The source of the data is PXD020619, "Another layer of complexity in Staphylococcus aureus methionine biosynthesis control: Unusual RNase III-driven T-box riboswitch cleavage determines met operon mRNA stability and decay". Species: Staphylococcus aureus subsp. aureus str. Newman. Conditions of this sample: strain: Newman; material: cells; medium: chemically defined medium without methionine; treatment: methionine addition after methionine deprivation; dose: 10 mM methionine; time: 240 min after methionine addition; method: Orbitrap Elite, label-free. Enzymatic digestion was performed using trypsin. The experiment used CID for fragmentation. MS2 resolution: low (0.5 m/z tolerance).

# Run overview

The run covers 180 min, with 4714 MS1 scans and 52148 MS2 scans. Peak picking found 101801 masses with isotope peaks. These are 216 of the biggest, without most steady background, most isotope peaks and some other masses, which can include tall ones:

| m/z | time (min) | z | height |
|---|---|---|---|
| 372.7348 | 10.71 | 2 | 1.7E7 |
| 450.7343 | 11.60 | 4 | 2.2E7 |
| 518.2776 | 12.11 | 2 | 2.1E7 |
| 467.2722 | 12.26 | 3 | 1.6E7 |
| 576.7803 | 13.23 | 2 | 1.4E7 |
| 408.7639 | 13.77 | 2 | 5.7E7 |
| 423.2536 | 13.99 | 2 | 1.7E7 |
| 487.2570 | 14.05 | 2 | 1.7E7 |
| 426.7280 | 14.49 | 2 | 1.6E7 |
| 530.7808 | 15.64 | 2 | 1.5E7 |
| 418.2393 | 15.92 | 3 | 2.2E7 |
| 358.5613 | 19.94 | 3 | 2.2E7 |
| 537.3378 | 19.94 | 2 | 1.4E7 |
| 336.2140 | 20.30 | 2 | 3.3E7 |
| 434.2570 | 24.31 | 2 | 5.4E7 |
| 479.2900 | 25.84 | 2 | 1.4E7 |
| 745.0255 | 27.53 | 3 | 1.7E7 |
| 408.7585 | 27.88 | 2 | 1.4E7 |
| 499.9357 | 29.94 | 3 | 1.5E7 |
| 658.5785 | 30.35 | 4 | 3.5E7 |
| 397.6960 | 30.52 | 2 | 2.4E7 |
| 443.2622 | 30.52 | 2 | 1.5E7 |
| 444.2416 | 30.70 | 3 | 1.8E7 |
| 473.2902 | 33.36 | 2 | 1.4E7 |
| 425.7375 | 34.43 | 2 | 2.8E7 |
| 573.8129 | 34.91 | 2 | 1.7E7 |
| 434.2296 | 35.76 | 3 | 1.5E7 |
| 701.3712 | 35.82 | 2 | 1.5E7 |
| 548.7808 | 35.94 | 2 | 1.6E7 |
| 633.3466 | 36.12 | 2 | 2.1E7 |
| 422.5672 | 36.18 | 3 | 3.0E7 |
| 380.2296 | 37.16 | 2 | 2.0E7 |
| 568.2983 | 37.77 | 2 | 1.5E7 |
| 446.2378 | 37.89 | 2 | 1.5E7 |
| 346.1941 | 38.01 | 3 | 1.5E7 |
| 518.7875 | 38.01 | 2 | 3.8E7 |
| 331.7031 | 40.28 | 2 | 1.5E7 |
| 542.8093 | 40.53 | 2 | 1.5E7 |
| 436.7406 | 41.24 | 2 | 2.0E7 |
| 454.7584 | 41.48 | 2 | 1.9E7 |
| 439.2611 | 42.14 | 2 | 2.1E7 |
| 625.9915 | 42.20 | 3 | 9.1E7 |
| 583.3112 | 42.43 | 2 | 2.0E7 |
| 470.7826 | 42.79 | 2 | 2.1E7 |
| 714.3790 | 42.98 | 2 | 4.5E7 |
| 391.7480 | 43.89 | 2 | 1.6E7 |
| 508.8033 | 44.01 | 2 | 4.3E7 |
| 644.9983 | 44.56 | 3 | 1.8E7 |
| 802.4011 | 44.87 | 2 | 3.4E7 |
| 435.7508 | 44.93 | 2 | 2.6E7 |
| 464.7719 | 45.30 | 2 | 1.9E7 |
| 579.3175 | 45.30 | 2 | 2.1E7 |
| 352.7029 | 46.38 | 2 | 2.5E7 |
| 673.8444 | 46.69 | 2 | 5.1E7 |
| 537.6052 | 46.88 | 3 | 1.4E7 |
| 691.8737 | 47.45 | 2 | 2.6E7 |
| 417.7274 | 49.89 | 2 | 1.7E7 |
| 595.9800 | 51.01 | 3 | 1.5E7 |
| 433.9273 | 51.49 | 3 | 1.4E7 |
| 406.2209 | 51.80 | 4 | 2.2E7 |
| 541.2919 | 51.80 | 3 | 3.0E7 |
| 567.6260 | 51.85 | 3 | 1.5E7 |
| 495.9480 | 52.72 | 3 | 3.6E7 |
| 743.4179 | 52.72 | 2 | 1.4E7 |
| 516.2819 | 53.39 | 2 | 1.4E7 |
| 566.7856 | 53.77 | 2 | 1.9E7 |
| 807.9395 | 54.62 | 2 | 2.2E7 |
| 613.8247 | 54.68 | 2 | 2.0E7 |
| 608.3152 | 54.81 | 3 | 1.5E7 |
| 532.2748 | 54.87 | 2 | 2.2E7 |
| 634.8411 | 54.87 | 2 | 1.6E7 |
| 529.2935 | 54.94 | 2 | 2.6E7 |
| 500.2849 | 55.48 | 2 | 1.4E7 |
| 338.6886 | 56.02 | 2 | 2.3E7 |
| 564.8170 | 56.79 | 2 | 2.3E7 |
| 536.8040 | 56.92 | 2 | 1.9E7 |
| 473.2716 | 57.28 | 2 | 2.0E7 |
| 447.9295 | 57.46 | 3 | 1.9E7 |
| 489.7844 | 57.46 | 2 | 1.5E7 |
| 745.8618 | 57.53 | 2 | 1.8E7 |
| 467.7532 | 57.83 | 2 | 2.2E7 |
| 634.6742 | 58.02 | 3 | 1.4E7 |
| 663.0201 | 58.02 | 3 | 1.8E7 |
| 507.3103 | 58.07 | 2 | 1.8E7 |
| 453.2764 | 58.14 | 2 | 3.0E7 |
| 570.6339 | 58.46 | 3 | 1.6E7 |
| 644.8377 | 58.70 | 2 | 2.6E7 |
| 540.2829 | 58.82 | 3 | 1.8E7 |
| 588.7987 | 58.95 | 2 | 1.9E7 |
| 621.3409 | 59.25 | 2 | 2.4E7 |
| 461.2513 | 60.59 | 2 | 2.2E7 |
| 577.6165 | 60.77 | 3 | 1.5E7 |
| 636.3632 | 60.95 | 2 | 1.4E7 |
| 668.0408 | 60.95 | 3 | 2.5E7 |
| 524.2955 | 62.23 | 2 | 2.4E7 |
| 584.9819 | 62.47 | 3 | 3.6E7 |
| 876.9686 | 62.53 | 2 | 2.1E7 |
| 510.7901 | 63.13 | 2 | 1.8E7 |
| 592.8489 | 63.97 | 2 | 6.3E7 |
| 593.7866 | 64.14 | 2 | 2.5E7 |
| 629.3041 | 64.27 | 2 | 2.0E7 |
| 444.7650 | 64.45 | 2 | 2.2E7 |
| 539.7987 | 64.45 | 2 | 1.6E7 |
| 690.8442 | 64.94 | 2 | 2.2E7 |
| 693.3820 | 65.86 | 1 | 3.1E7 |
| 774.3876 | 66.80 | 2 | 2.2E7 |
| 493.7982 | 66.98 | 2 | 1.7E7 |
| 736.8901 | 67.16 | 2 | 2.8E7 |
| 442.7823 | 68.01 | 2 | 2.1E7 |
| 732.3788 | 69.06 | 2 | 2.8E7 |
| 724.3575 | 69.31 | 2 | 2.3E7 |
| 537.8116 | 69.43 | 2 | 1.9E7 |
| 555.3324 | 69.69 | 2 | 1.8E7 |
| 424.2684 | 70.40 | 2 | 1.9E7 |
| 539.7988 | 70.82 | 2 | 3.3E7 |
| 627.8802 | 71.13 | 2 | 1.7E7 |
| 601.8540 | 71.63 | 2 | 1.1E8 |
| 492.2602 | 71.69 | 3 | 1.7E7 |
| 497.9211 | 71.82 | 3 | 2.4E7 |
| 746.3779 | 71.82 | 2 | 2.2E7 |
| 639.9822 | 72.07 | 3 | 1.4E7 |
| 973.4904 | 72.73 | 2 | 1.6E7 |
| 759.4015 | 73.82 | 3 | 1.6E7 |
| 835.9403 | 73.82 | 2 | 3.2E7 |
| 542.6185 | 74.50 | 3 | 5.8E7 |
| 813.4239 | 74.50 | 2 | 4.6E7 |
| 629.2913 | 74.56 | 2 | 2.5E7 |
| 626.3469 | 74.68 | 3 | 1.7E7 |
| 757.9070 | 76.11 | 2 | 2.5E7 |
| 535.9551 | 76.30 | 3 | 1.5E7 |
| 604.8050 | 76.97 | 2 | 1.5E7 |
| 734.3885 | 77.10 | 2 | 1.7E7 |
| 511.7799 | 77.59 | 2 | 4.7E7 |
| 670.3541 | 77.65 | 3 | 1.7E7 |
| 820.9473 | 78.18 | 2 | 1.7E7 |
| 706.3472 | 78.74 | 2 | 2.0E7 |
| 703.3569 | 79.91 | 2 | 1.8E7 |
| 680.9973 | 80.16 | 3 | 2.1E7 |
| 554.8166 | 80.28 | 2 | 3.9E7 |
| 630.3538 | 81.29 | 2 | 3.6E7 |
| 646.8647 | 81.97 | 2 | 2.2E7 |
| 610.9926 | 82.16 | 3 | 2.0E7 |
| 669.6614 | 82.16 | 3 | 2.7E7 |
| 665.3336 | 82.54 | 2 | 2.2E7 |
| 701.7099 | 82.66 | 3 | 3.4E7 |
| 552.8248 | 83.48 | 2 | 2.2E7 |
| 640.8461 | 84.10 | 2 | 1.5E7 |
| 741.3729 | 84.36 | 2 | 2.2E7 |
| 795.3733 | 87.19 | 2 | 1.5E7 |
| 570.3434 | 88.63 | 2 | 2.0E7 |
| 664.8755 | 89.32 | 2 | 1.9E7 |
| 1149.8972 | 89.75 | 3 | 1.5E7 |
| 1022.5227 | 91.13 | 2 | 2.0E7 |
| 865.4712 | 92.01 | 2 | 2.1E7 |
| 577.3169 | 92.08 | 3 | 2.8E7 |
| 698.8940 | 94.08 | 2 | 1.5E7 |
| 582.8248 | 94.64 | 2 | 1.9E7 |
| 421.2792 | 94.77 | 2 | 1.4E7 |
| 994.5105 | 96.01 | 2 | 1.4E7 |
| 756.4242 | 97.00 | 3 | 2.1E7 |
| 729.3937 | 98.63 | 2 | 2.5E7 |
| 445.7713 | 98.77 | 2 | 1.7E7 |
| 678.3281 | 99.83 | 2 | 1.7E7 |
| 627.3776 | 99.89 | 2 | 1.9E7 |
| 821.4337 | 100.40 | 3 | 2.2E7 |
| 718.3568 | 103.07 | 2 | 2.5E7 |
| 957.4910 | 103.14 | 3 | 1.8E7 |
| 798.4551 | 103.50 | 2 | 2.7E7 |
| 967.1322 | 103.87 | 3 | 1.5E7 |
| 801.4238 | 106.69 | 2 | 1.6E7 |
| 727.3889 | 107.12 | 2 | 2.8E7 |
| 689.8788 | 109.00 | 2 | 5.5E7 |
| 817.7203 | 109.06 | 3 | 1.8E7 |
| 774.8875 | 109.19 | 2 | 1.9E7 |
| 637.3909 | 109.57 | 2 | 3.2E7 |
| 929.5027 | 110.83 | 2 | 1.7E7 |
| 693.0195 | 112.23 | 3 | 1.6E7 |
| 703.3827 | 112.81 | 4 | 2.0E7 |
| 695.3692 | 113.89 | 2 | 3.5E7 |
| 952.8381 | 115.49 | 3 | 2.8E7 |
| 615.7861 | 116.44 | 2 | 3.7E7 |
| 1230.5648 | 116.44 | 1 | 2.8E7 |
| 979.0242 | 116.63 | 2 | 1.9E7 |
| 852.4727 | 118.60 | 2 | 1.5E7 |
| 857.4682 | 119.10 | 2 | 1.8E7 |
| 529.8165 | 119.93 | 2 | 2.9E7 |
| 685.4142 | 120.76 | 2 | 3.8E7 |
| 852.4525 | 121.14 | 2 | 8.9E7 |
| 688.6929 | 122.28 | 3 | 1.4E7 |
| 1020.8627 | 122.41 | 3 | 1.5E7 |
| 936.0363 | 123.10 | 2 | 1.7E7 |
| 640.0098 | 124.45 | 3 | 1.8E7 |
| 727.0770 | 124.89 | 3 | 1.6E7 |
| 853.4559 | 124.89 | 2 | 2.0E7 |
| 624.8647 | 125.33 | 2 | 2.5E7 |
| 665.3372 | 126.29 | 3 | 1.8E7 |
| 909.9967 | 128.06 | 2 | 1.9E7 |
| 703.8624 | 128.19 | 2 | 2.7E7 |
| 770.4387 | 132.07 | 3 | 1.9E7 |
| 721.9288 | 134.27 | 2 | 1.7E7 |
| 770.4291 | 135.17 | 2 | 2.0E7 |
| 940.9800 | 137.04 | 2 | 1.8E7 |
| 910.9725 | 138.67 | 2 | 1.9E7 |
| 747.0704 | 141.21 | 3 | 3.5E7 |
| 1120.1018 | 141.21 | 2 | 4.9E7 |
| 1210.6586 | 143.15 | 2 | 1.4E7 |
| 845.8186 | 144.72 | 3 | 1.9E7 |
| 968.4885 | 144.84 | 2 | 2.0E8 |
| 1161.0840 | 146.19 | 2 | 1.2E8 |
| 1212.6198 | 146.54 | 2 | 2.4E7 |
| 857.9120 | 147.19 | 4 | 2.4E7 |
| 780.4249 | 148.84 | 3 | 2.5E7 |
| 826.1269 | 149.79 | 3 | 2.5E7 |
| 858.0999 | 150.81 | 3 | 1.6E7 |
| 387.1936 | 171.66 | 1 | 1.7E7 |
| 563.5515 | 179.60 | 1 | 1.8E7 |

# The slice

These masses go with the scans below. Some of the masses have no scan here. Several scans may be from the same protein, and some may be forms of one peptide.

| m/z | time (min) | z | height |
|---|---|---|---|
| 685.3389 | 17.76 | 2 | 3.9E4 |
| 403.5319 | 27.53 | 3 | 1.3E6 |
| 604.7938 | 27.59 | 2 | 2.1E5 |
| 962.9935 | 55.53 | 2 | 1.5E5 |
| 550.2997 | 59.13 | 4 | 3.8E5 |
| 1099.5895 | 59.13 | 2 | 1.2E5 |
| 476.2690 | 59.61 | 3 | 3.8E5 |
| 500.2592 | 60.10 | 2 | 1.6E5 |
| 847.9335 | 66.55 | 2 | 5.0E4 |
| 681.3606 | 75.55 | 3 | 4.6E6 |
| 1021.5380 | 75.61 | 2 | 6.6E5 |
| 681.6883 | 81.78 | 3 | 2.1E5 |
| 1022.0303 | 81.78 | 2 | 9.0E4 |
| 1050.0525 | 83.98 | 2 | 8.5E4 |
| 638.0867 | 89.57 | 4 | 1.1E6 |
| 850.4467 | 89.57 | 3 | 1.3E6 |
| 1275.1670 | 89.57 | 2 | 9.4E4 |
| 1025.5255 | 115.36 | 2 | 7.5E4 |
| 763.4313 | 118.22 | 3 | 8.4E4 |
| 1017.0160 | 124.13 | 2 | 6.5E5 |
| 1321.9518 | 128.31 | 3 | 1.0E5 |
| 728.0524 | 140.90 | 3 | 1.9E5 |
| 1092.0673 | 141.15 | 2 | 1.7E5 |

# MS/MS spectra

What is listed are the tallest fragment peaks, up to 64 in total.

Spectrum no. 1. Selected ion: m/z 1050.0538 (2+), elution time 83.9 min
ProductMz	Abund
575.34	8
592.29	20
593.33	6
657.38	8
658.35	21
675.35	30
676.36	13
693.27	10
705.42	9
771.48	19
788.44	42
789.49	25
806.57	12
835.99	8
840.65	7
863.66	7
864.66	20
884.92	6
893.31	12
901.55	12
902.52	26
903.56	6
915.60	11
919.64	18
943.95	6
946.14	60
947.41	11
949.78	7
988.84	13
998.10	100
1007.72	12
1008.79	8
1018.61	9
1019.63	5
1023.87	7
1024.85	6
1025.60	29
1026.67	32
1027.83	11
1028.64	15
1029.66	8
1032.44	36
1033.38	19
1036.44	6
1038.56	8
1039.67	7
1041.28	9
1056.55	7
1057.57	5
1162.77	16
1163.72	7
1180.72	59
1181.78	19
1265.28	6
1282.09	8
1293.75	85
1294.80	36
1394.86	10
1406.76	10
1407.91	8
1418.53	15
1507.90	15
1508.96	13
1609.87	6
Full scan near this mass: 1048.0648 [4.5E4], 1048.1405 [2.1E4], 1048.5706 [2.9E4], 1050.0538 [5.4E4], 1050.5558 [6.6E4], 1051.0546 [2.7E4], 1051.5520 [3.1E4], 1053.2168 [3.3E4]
Peptide: [+57.0215]-SGLNYTILHPGALTNAAGSGK
Assignment confidence: unlikely, 35%
Annotation: 575.34 [b5-NH3], 592.29 [b5], 593.33 [b5 iso1], 675.35 [b6-H2O], 693.27 [b6], 705.42 [y8], 788.44 [b7-H2O], 806.57 [b7], 835.99 [y17^2], 893.31 [y18^2], 901.55 [b8-H2O], 902.52 [b8-NH3], 903.56 [b8-NH3 iso1], 919.64 [b8], 949.78 [y19^2], 1025.60 [y12-H2O], 1028.64 [a9], 1038.56 [b9-H2O], 1041.28 [p-H2O^2], 1056.55 [b9], 1057.57 [b9 iso1], 1180.72 [y13], 1181.78 [y13 iso1], 1293.75 [y14], 1294.80 [y14 iso1], 1394.86 [b13], 1406.76 [y15], 1407.91 [y15 iso1], 1507.90 [y16], 1508.96 [y16 iso1], 1609.87 [b15]

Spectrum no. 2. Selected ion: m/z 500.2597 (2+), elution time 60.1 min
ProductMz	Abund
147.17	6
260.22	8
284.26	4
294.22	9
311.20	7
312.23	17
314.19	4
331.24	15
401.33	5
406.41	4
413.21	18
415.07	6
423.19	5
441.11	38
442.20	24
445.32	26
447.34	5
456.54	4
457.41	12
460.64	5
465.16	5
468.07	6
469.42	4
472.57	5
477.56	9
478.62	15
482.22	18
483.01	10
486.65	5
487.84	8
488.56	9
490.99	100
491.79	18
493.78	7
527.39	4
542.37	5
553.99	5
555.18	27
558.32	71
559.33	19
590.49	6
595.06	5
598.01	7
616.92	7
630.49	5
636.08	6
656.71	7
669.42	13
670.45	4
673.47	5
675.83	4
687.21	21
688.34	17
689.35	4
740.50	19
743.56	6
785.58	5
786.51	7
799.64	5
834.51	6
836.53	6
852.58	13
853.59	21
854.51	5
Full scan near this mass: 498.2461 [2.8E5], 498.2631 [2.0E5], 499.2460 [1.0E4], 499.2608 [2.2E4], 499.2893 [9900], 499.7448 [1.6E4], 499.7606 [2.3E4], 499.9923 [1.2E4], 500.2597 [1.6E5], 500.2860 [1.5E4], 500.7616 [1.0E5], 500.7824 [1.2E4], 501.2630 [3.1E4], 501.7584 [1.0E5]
Peptide: [-17.0265]-QSDQLNALK
Assignment confidence: confident, 99%
Annotation: 147.17 [y1], 260.22 [y2], 331.24 [y3], 445.32 [y4], 490.99 [p-H2O^2], 555.18 [b5], 558.32 [y5], 559.33 [y5 iso1], 669.42 [b6 or y6-NH3], 740.50 [b7], 836.53 [b8-NH3], 853.59 [b8], 854.51 [b8 iso1]

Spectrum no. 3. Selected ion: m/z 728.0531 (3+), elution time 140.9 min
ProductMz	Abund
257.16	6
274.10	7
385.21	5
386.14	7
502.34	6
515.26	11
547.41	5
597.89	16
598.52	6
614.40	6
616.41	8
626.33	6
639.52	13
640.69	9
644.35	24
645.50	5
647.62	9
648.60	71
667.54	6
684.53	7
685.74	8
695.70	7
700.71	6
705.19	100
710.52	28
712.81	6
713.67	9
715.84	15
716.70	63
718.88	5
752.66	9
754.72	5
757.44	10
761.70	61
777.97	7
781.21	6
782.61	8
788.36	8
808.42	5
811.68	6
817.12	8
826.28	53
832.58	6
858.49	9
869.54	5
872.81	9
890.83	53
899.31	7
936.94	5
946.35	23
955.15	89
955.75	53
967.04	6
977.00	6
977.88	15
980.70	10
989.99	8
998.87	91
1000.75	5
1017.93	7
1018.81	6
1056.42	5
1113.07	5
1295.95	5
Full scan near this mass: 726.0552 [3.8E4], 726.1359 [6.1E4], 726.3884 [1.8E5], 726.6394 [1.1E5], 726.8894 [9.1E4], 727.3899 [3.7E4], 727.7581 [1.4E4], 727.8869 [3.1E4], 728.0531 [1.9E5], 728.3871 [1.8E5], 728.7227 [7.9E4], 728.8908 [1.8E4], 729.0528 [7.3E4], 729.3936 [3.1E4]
Peptide: WSEEELLTTIDLLHLQNK
Assignment confidence: confident, 99%
Annotation: 274.10 [b2], 385.21 [b3-H2O], 502.34 [y4], 547.41 [y9^2], 597.89 [y10^2], 639.52 [y5], 648.60 [y11^2], 705.19 [y12^2], 715.84 [b12^2], 752.66 [y6], 761.70 [y13^2], 826.28 [y14^2], 869.54 [b7-H2O], 890.83 [y15^2], 946.35 [y16-H2O^2], 955.15 [y16^2], 980.70 [y8], 989.99 [y17-H2O^2 or y17-NH3^2], 998.87 [y17^2], 1295.95 [y11]

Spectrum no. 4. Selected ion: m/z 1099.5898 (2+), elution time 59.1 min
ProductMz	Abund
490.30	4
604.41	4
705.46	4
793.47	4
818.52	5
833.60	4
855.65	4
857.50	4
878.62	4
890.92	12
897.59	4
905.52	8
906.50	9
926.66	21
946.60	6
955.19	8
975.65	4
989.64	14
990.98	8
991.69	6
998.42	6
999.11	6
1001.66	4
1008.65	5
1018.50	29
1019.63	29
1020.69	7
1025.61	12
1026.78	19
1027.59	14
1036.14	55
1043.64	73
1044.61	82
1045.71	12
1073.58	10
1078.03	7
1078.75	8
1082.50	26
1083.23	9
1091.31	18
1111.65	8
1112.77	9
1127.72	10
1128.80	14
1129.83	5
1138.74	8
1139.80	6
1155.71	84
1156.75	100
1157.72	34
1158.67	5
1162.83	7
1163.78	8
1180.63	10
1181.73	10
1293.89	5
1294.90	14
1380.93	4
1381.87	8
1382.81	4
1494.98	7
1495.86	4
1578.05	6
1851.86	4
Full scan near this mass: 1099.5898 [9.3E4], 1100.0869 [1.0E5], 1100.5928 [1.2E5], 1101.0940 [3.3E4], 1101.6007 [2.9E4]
Peptide: RSGLNYTILHPGALTNAAGSGK
Assignment confidence: confident, 99%
Annotation: 490.30 [y6], 604.41 [y7], 705.46 [y8], 818.52 [y9], 905.52 [b8], 946.60 [y11], 1001.66 [b9-NH3], 1018.50 [b9], 1025.61 [y12-H2O], 1026.78 [b21^2], 1043.64 [y12], 1127.72 [a10], 1138.74 [b10-NH3], 1139.80 [b10-NH3 iso1], 1155.71 [b10], 1162.83 [y13-H2O], 1180.63 [y13], 1293.89 [y14], 1380.93 [b13], 1578.05 [b15-NH3]

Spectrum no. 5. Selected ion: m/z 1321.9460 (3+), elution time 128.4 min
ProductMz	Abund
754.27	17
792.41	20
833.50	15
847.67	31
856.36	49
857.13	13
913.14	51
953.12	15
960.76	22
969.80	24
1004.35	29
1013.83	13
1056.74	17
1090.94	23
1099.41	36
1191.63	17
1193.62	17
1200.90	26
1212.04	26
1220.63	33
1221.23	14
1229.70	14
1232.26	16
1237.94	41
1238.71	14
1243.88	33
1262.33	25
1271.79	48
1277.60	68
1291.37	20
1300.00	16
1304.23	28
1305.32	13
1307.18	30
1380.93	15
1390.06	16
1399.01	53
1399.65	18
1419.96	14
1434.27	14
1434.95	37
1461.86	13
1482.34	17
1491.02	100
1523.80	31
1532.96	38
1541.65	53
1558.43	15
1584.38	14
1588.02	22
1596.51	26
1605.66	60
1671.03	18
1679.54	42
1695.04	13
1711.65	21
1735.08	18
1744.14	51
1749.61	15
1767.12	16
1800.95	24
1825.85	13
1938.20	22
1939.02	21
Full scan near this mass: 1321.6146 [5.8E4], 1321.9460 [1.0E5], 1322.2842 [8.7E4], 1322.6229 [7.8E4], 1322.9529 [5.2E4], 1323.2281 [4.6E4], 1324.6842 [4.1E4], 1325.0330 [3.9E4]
Peptide: EIVTSNHFNHQEFQIISGDQ[+0.9840]DIKDALTQFENETD
Assignment confidence: possible, 45%
Other possibilities: EIVTSNHFNHQEFQ[+0.9840]IISGDQDIKDALTQFENETD (unlikely, 10%); EIVTSN[+0.9840]HFNHQEFQIISGDQDIKDALTQFENETD (unlikely, 5%); EIVTSNHFNHQ[+0.9840]EFQIISGDQDIKDALTQFENETD (unlikely, 5%)
Annotation for the leading candidate: 754.27 [y6], 792.41 [b13^2], 856.36 [b14^2], 913.14 [b15^2], 1013.83 [y18^2], 1099.41 [b19^2], 1212.04 [b21-H2O^2], 1221.23 [b21^2], 1243.88 [b32^3], 1277.60 [b22^2], 1399.01 [b24^2], 1434.95 [b25^2], 1461.86 [y25^2], 1482.34 [b26-H2O^2], 1491.02 [b26^2], 1523.80 [y13], 1532.96 [b27-H2O^2], 1541.65 [b27^2], 1605.66 [b28^2], 1679.54 [b29^2], 1711.65 [b14], 1744.14 [b30^2], 1800.95 [b31^2]

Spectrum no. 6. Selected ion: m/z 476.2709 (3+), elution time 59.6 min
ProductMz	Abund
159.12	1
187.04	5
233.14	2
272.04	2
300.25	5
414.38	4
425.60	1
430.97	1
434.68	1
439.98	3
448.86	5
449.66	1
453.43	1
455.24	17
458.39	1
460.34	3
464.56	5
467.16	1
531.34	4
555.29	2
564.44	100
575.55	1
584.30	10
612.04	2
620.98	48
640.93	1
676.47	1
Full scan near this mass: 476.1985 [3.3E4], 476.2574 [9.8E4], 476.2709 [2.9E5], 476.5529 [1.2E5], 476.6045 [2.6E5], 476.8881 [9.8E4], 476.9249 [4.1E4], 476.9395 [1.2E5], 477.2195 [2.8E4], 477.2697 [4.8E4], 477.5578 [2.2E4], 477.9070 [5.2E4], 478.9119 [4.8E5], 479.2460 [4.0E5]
Peptide: GEIPREDVATVLK
Assignment confidence: possible, 45%
Other possibilities: GEIPREDVATVIK (possible, 45%)
Annotation for the leading candidate: 187.04 [b2], 300.25 [b3], 414.38 [y11^3], 448.86 [b8^2], 460.34 [y4], 531.34 [y5], 564.44 [y10^2], 584.30 [b11^2], 620.98 [y11^2]

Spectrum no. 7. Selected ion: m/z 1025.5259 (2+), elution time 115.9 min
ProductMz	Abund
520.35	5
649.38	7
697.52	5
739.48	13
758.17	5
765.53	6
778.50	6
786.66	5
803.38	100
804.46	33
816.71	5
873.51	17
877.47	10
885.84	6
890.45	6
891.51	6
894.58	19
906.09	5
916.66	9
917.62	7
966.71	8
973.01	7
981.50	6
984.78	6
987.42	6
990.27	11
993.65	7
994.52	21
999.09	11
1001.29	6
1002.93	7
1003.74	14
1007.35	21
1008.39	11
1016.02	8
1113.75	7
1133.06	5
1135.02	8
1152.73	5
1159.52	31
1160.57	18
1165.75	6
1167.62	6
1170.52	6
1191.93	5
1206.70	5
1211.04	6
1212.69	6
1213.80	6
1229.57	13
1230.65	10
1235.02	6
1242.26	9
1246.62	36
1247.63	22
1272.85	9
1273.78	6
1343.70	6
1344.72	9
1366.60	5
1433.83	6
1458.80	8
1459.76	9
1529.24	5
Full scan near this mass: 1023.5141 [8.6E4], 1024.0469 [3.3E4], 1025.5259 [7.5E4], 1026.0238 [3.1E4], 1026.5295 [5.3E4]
Peptide: VVDNYDAIENIPGELIM[+15.9949]K via the M+1 peak
Assignment confidence: possible, 60%
Other possibilities: VVDN[+0.9840]YDAIENIPGELIM[+15.9949]K (unlikely, 10%); VVDNYDAIEN[+0.9840]IPGELIM[+15.9949]K (unlikely, 5%)
Annotation for the leading candidate: 520.35 [y4], 649.38 [y5], 803.38 [y7], 804.46 [y7 iso1], 873.51 [b8-NH3], 890.45 [b8], 916.66 [y8], 966.71 [y17-H2O^2], 1016.02 [p-H2O^2], 1159.52 [y10], 1160.57 [y10 iso1], 1229.57 [b11-NH3], 1230.65 [b11-NH3 iso1], 1246.62 [b11], 1247.63 [b11 iso1], 1272.85 [y11], 1273.78 [y11 iso1], 1458.80 [y13], 1459.76 [y13 iso1]

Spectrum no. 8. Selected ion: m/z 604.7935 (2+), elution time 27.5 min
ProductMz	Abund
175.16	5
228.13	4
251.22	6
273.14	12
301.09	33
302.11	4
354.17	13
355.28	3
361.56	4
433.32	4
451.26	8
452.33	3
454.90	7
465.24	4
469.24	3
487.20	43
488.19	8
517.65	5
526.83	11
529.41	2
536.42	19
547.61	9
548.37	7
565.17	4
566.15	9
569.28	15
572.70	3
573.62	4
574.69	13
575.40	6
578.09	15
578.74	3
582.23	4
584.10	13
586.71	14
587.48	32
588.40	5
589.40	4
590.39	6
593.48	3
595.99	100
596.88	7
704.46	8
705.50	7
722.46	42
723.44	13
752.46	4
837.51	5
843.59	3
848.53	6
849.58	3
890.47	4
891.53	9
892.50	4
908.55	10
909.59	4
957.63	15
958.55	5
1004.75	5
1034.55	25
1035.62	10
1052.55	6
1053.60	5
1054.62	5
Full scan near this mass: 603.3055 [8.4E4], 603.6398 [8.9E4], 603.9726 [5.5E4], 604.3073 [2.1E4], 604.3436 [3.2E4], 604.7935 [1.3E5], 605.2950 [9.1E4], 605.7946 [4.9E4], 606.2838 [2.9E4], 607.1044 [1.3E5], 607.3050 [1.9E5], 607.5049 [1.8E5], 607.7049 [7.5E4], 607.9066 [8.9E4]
Peptide: HYADDYLRR
Assignment confidence: confident, 99%
Annotation: 175.16 [y1], 273.14 [a2], 301.09 [b2], 354.17 [b3-H2O], 355.28 [b3-H2O iso1], 454.90 [y7^2], 469.24 [b4-H2O], 487.20 [b4], 488.19 [b4 iso1], 536.42 [y8^2], 590.39 [y4-NH3], 595.99 [p-H2O^2], 704.46 [y5-H2O], 722.46 [y5], 723.44 [y5 iso1], 837.51 [y6], 890.47 [y7-H2O], 891.53 [y7-NH3], 892.50 [y7-NH3 iso1], 908.55 [y7], 909.59 [y7 iso1], 1034.55 [b8], 1035.62 [b8 iso1]

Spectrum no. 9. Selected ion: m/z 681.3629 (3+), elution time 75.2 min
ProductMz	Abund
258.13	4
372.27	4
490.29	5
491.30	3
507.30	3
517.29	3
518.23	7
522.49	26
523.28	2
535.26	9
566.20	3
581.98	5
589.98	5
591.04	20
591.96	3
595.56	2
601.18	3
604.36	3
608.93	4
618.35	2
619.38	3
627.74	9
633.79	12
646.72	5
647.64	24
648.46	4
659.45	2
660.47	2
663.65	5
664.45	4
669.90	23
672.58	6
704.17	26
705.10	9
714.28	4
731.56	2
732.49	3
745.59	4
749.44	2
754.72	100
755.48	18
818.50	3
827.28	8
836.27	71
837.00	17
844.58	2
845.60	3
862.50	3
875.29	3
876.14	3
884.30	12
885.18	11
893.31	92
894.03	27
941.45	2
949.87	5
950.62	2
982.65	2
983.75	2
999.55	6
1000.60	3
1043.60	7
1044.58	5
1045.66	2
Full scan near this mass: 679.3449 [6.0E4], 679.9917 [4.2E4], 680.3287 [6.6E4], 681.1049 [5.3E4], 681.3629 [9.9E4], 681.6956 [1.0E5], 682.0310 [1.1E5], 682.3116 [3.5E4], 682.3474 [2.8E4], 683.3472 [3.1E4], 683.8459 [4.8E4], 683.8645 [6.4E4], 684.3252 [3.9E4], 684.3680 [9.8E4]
Against scan 4, the neutral mass is about 156.10 Da lighter. Recurring here: scan 4's y6, y7, y9 and y12. Shifted by that mass: scan 4's b8 to 749.44 (b7 here), b9 to 862.50 (b8 here), b10 to 999.55 (b9 here).
Peptide: SGLNYTILHPGALTNAAGSGK
Assignment confidence: confident, 99%
Annotation: 258.13 [b3], 372.27 [b4], 490.29 [y6], 517.29 [b5-H2O], 518.23 [b5-NH3], 522.49 [y12^2], 535.26 [b5], 591.04 [y13^2], 604.36 [y7], 618.35 [b6-H2O], 633.79 [y19^3], 647.64 [y14^2], 704.17 [y15^2], 749.44 [b7], 754.72 [y16^2], 818.50 [y9], 827.28 [y17-H2O^2 or y17-NH3^2], 836.27 [y17^2], 862.50 [b8], 884.30 [y18-H2O^2 or y18-NH3^2], 893.31 [y18^2], 999.55 [b9], 1000.60 [b9 iso1], 1043.60 [y12], 1044.58 [y12 iso1]

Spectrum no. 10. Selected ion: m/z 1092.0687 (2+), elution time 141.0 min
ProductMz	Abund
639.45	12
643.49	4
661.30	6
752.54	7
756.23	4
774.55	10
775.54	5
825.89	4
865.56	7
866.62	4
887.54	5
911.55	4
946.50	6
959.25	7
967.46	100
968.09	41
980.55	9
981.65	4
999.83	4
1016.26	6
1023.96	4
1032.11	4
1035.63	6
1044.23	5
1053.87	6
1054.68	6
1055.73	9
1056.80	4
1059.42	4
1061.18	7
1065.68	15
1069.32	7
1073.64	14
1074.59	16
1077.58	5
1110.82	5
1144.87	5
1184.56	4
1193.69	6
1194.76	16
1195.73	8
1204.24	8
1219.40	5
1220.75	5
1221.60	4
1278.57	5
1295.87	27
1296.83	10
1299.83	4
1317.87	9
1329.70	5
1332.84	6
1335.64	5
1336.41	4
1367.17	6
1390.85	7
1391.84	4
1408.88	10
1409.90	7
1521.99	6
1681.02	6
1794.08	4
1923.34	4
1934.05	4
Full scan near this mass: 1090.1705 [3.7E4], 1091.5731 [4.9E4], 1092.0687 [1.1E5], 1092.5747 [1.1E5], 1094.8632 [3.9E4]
Peptide: WSEEELLTTIDLLHLQNK via the M+1 peak
Assignment confidence: probable, 90%
Annotation: 639.45 [y5], 661.30 [b5], 752.54 [y6], 774.55 [b6], 775.54 [b6 iso1], 865.56 [y7], 866.62 [y7 iso1], 887.54 [b7], 980.55 [y8], 981.65 [y8 iso1], 1194.76 [y10], 1195.73 [y10 iso1], 1295.87 [y11], 1296.83 [y11 iso1], 1299.83 [b11-H2O], 1317.87 [b11], 1390.85 [y12-H2O], 1408.88 [y12], 1409.90 [y12 iso1], 1521.99 [y13], 1681.02 [b14], 1794.08 [b15]

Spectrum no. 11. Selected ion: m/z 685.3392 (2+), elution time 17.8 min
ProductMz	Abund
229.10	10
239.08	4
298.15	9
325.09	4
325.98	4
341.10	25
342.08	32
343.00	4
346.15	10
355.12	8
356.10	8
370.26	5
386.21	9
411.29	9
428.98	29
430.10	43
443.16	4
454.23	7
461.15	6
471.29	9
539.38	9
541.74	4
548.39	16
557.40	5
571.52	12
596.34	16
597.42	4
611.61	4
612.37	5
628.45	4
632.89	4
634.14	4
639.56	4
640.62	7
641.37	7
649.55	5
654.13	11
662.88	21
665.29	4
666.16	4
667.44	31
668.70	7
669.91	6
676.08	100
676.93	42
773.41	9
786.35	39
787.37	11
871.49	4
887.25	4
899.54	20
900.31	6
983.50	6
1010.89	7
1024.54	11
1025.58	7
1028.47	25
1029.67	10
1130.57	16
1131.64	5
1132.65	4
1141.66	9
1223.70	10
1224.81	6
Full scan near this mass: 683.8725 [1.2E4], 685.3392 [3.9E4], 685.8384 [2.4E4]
Peptide: [+57.0215]-GNIEITHSDAQK
Assignment confidence: likely, 65%
Annotation: 229.10 [b2], 325.09 [b3-NH3], 342.08 [b3], 346.15 [y3], 454.23 [b4-NH3], 461.15 [y4], 471.29 [b4], 548.39 [y5], 571.52 [y10^2], 628.45 [y11^2], 667.44 [b6-H2O], 676.08 [p-H2O^2], 786.35 [y7], 787.37 [y7 iso1], 899.54 [y8], 1024.54 [b9], 1025.58 [b9 iso1], 1028.47 [y9], 1141.66 [y10], 1223.70 [b11], 1224.81 [b11 iso1]

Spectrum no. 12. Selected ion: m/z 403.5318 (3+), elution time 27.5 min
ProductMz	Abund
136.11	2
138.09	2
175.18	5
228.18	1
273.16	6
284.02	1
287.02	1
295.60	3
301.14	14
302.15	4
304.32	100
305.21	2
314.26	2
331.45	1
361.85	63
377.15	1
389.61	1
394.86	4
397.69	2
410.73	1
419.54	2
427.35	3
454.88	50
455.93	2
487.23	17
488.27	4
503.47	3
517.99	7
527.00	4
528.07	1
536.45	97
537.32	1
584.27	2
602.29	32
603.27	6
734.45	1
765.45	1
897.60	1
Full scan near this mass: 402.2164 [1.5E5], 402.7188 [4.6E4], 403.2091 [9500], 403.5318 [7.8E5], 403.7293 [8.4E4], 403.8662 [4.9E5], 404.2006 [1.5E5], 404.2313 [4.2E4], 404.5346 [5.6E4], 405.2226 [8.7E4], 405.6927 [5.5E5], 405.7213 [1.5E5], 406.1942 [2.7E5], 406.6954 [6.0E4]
Same neutral mass as scan 8, at another charge and at about the same time. Shared peaks include that scan's b2, b4, y1, y7^2 and y8^2.
Peptide: HYADDYLRR
Assignment confidence: confident, 99%
Annotation: 175.18 [y1], 273.16 [a2], 301.14 [b2], 304.32 [y4^2], 314.26 [y2-NH3], 361.85 [y5^2], 397.69 [p-H2O^3], 419.54 [y6^2], 427.35 [y3-NH3], 454.88 [y7^2], 487.23 [b4], 488.27 [b4 iso1], 517.99 [b8^2], 536.45 [y8^2], 602.29 [b5], 603.27 [b5 iso1]

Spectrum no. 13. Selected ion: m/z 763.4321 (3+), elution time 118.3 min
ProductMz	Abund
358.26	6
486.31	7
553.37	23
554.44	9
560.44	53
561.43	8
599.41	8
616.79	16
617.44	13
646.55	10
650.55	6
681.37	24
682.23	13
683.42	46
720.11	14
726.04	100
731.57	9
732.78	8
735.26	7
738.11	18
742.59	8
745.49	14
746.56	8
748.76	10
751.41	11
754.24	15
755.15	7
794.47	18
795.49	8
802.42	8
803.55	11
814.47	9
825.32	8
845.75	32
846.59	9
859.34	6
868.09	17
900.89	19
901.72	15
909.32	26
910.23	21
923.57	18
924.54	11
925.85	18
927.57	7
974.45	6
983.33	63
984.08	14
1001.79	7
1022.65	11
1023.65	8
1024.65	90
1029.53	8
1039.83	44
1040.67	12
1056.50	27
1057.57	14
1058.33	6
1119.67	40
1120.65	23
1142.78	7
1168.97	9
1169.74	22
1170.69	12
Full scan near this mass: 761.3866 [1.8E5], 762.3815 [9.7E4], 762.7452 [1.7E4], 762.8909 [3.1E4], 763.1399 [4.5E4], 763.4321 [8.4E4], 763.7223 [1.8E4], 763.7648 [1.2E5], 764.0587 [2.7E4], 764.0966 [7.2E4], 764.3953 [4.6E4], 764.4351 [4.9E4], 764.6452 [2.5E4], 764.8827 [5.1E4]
Peptide: LPLFQSQLELPVEIQHQIR
Assignment confidence: confident, 99%
Annotation: 553.37 [y4], 554.44 [y4 iso1], 560.44 [y9^2], 599.41 [b5], 616.79 [y10^2], 681.37 [y5], 682.23 [y5 iso1], 683.42 [b12^2], 726.04 [y18^3], 738.11 [y12^2], 794.47 [y6], 795.49 [y6 iso1], 814.47 [b7], 845.75 [y14^2], 923.57 [y7], 924.54 [y7 iso1], 927.57 [b8], 983.33 [y16^2], 1022.65 [y8], 1023.65 [y8 iso1], 1039.83 [y17^2], 1119.67 [y9], 1120.65 [y9 iso1], 1169.74 [b10], 1170.69 [b10 iso1]

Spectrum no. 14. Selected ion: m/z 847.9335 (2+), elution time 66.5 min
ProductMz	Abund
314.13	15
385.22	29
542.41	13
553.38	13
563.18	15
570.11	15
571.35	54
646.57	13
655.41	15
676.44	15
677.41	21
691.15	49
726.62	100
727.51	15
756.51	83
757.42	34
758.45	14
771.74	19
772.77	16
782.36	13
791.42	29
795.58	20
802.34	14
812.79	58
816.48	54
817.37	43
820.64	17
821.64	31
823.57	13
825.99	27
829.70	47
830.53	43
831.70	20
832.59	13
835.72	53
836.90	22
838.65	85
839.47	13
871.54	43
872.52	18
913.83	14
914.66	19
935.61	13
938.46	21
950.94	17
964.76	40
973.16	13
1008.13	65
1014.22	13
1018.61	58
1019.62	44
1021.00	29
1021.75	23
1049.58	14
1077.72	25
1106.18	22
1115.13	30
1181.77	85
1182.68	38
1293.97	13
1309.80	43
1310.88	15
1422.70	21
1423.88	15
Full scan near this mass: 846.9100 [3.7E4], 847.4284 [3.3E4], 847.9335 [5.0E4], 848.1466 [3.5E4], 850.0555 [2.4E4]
Peptide: IEAAQYFDGKGEIPR via the M+1 peak
Assignment confidence: confident, 99%
Annotation: 314.13 [b3], 385.22 [b4 or y3], 571.35 [y5], 655.41 [y11^2 or b12^2], 676.44 [b6], 691.15 [y12^2], 726.62 [y13^2], 756.51 [y7], 757.42 [y7 iso1], 823.57 [b7], 838.65 [p-H2O^2], 871.54 [y8], 872.52 [y8 iso1], 938.46 [b8], 1018.61 [y9], 1019.62 [y9 iso1], 1181.77 [y10], 1182.68 [y10 iso1], 1309.80 [y11], 1310.88 [y11 iso1], 1422.70 [b13], 1423.88 [b13 iso1]

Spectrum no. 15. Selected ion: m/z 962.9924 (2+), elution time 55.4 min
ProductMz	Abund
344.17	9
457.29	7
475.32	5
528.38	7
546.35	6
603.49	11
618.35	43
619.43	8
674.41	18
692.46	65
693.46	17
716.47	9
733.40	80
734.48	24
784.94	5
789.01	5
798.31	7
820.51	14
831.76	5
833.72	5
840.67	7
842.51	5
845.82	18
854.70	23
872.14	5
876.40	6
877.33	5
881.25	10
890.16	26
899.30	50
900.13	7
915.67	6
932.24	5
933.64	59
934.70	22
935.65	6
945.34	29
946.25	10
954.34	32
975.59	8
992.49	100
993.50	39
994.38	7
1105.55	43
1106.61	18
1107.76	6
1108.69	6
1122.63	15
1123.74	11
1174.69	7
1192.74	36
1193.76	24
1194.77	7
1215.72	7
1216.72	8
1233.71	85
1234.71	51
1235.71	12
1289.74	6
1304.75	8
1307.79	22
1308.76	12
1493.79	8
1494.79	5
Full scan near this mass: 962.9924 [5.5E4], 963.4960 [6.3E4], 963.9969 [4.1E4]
Peptide: RQAFDDSGDLKPYTIAK
Assignment confidence: confident, 99%
Annotation: 475.32 [a4], 618.35 [b5], 619.43 [b5 iso1], 674.41 [y6-H2O], 692.46 [y6], 693.46 [y6 iso1], 716.47 [b6-NH3], 733.40 [b6], 734.48 [b6 iso1], 820.51 [y7 or b7], 854.70 [b15^2], 890.16 [b16^2], 915.67 [y8-H2O], 933.64 [y8], 934.70 [y8 iso1], 954.34 [p-H2O^2], 975.59 [b9-NH3], 992.49 [b9], 993.50 [b9 iso1], 1105.55 [b10 or y10], 1174.69 [y11-H2O], 1192.74 [y11], 1193.76 [y11 iso1], 1215.72 [b11-H2O], 1216.72 [b11-NH3], 1233.71 [b11], 1234.71 [b11 iso1], 1289.74 [y12-H2O], 1307.79 [y12], 1308.76 [y12 iso1], 1493.79 [b13], 1494.79 [b13 iso1]

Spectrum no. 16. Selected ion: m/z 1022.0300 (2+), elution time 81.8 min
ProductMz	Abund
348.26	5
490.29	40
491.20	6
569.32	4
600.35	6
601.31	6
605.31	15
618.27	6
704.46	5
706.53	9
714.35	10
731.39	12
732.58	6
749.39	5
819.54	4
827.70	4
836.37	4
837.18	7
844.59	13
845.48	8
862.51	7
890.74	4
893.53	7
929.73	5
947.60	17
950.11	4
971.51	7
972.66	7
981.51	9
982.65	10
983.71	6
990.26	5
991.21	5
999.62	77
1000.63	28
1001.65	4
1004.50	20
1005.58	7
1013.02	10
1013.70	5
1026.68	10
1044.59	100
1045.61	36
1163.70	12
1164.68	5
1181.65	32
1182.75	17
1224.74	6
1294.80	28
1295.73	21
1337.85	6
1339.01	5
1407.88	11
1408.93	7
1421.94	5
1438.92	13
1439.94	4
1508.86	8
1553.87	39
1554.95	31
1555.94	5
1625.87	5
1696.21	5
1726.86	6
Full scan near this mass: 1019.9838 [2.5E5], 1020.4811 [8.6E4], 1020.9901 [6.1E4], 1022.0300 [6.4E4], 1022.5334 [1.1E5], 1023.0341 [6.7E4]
Compared with scan 9, the neutral mass is about 0.98 Da heavier. The peaks in common include scan 9's b7, b8, b9, y6, y15^2 and y18^2.
Peptide: SGLNYTILHPGALTN[+0.9840]AAGSGK
Assignment confidence: confident, 98%
Annotation: 348.26 [y4], 490.29 [y6], 491.20 [y6 iso1], 605.31 [y7], 618.27 [b6-H2O], 704.46 [y15^2], 706.53 [y8], 731.39 [b7-H2O], 749.39 [b7], 819.54 [y9], 844.59 [b8-H2O], 862.51 [b8], 893.53 [y18^2], 947.60 [y11], 950.11 [y19^2], 981.51 [b9-H2O], 982.65 [b9-NH3], 983.71 [b9-NH3 iso1], 999.62 [b9], 1000.63 [b9 iso1], 1013.02 [p-H2O^2], 1026.68 [y12-H2O], 1044.59 [y12], 1045.61 [y12 iso1], 1163.70 [y13-H2O], 1181.65 [y13], 1182.75 [y13 iso1], 1224.74 [b12], 1294.80 [y14], 1295.73 [y14 iso1], 1337.85 [b13], 1339.01 [b13 iso1], 1407.88 [y15], 1408.93 [y15 iso1], 1421.94 [b14-NH3], 1438.92 [b14], 1439.94 [b14 iso1], 1508.86 [y16], 1553.87 [b15], 1554.95 [b15 iso1]

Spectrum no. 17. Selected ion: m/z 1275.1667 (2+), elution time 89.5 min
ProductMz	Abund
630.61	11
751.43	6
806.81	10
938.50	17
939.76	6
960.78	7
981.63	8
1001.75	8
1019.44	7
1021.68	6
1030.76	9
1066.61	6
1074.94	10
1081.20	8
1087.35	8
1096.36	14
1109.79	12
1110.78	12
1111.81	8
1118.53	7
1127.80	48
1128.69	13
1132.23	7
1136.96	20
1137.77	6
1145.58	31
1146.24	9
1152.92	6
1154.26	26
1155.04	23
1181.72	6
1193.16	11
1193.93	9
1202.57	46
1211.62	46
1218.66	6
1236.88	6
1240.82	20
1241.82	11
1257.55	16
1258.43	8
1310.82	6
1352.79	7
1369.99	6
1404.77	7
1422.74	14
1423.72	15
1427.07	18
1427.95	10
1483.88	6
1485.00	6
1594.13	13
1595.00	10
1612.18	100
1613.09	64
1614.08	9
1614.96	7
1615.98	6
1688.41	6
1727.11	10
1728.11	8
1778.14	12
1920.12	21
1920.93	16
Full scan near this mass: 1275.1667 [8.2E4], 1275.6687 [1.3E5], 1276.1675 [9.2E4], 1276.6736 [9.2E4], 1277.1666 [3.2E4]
Peptide: IEAAQYFDGKGEIPREDVATVLK
Assignment confidence: confident, 99%
Annotation: 630.61 [y6], 806.81 [y15^2], 938.50 [b8], 960.78 [b17^2], 1019.44 [y18^2], 1030.76 [y9], 1096.36 [b20^2], 1109.79 [y10-H2O or y20-H2O^2], 1127.80 [y10], 1128.69 [y10 iso1], 1145.58 [b21^2 or y21-H2O^2], 1154.26 [y21^2], 1202.57 [b22^2], 1218.66 [y22^2], 1240.82 [y11], 1241.82 [y11 iso1], 1352.79 [y12-NH3], 1369.99 [y12], 1404.77 [b13-H2O], 1422.74 [b13], 1423.72 [b13 iso1], 1427.07 [y13], 1427.95 [y13 iso1], 1594.13 [y15-H2O], 1595.00 [y15-H2O iso1], 1612.18 [y15], 1613.09 [y15 iso1], 1727.11 [y16], 1728.11 [y16 iso1], 1920.12 [b17], 1920.93 [b17 iso1]

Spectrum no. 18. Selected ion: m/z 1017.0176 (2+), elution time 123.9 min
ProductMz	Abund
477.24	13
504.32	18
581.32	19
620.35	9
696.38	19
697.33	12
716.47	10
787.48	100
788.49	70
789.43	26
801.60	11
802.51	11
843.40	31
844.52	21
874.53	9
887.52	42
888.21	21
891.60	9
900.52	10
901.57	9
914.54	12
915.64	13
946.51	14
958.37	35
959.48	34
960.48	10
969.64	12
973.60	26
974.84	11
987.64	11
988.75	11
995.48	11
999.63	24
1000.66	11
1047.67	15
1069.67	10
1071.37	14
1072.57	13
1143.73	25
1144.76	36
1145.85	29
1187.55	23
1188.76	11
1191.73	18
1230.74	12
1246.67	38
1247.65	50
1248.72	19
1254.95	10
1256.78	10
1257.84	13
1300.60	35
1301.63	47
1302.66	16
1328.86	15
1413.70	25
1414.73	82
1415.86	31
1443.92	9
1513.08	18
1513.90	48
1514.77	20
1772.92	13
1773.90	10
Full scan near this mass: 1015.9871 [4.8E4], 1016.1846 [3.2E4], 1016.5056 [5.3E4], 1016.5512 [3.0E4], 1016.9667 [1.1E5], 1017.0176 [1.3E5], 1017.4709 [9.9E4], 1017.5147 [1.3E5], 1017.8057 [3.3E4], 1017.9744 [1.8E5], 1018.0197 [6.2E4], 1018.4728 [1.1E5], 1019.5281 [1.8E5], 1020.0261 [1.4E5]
Peptide: VVDNYDAIENIPGELIMK
Assignment confidence: probable, 90%
Annotation: 504.32 [y4], 787.48 [y7], 900.52 [y8], 1143.73 [y10], 1246.67 [b11], 1256.78 [y11]

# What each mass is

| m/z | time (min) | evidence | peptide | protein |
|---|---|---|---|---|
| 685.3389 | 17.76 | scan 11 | [+57.0215]-GNIEITHSDAQK (uncertain) | Hydrolase, haloacid dehalogenase-like protein (A0A0H3KEM4), if the peptide is right |
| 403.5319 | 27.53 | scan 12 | HYADDYLRR | Uncharacterized protein (A0A0H3KI18) |
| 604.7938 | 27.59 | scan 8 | HYADDYLRR | Uncharacterized protein (A0A0H3KI18) |
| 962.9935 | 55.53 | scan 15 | RQAFDDSGDLKPYTIAK | Uncharacterized protein (A0A0H3KI18) |
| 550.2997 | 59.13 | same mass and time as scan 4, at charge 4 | RSGLNYTILHPGALTNAAGSGK | Uncharacterized protein (A0A0H3KI18) |
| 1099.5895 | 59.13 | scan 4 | RSGLNYTILHPGALTNAAGSGK | Uncharacterized protein (A0A0H3KI18) |
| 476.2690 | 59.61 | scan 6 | GEIPREDVATVLK (I or L uncertain) | Uncharacterized protein (A0A0H3KI18) |
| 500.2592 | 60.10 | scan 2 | [-17.0265]-QSDQLNALK | Uncharacterized protein (A0A0H3KI18) |
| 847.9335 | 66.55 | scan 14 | IEAAQYFDGKGEIPR via the M+1 peak | Uncharacterized protein (A0A0H3KI18) |
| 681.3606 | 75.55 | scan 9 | SGLNYTILHPGALTNAAGSGK | Uncharacterized protein (A0A0H3KI18) |
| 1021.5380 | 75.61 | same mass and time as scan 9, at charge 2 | SGLNYTILHPGALTNAAGSGK | Uncharacterized protein (A0A0H3KI18) |
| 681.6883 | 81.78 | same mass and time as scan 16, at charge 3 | SGLNYTILHPGALTN[+0.9840]AAGSGK | Uncharacterized protein (A0A0H3KI18) |
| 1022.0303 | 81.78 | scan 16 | SGLNYTILHPGALTN[+0.9840]AAGSGK | Uncharacterized protein (A0A0H3KI18) |
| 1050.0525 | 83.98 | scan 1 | [+57.0215]-SGLNYTILHPGALTNAAGSGK (only a guess) | Uncharacterized protein (A0A0H3KI18), if the peptide is right |
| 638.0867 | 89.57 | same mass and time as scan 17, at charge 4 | IEAAQYFDGKGEIPREDVATVLK | Uncharacterized protein (A0A0H3KI18) |
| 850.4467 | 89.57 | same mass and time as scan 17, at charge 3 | IEAAQYFDGKGEIPREDVATVLK | Uncharacterized protein (A0A0H3KI18) |
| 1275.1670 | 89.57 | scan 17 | IEAAQYFDGKGEIPREDVATVLK | Uncharacterized protein (A0A0H3KI18) |
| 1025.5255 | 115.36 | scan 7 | VVDNYDAIENIPGELIM[+15.9949]K via the M+1 peak (uncertain) | Hydrolase, haloacid dehalogenase-like protein (A0A0H3KEM4), if the peptide is right |
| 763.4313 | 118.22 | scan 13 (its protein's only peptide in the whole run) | LPLFQSQLELPVEIQHQIR | Putative 2-succinyl-6-hydroxy-2,4-cyclohexadiene-1-carboxylate synthase (A0A380EH98) (rests on one peptide) |
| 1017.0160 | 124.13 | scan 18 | VVDNYDAIENIPGELIMK | Hydrolase, haloacid dehalogenase-like protein (A0A0H3KEM4) |
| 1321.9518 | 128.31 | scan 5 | EIVTSNHFNHQEFQIISGDQ[+0.9840]DIKDALTQFENETD (only a guess) | Uncharacterized protein (A0A0H3KI18), if the peptide is right |
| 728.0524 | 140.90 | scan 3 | WSEEELLTTIDLLHLQNK | Uncharacterized protein (A0A8S1I6G1) |
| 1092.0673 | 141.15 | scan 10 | WSEEELLTTIDLLHLQNK via the M+1 peak | Uncharacterized protein (A0A8S1I6G1) |

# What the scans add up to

- Scans 2, 4, 6, 8, 9, 12, 14, 15, 16 and 17: 8 peptides of Uncharacterized protein (NWMN_2048, A0A0H3KI18). These scans cover residues 33-41 and 118-187 of its 221 residues. Scans 1 and 5 may belong here too.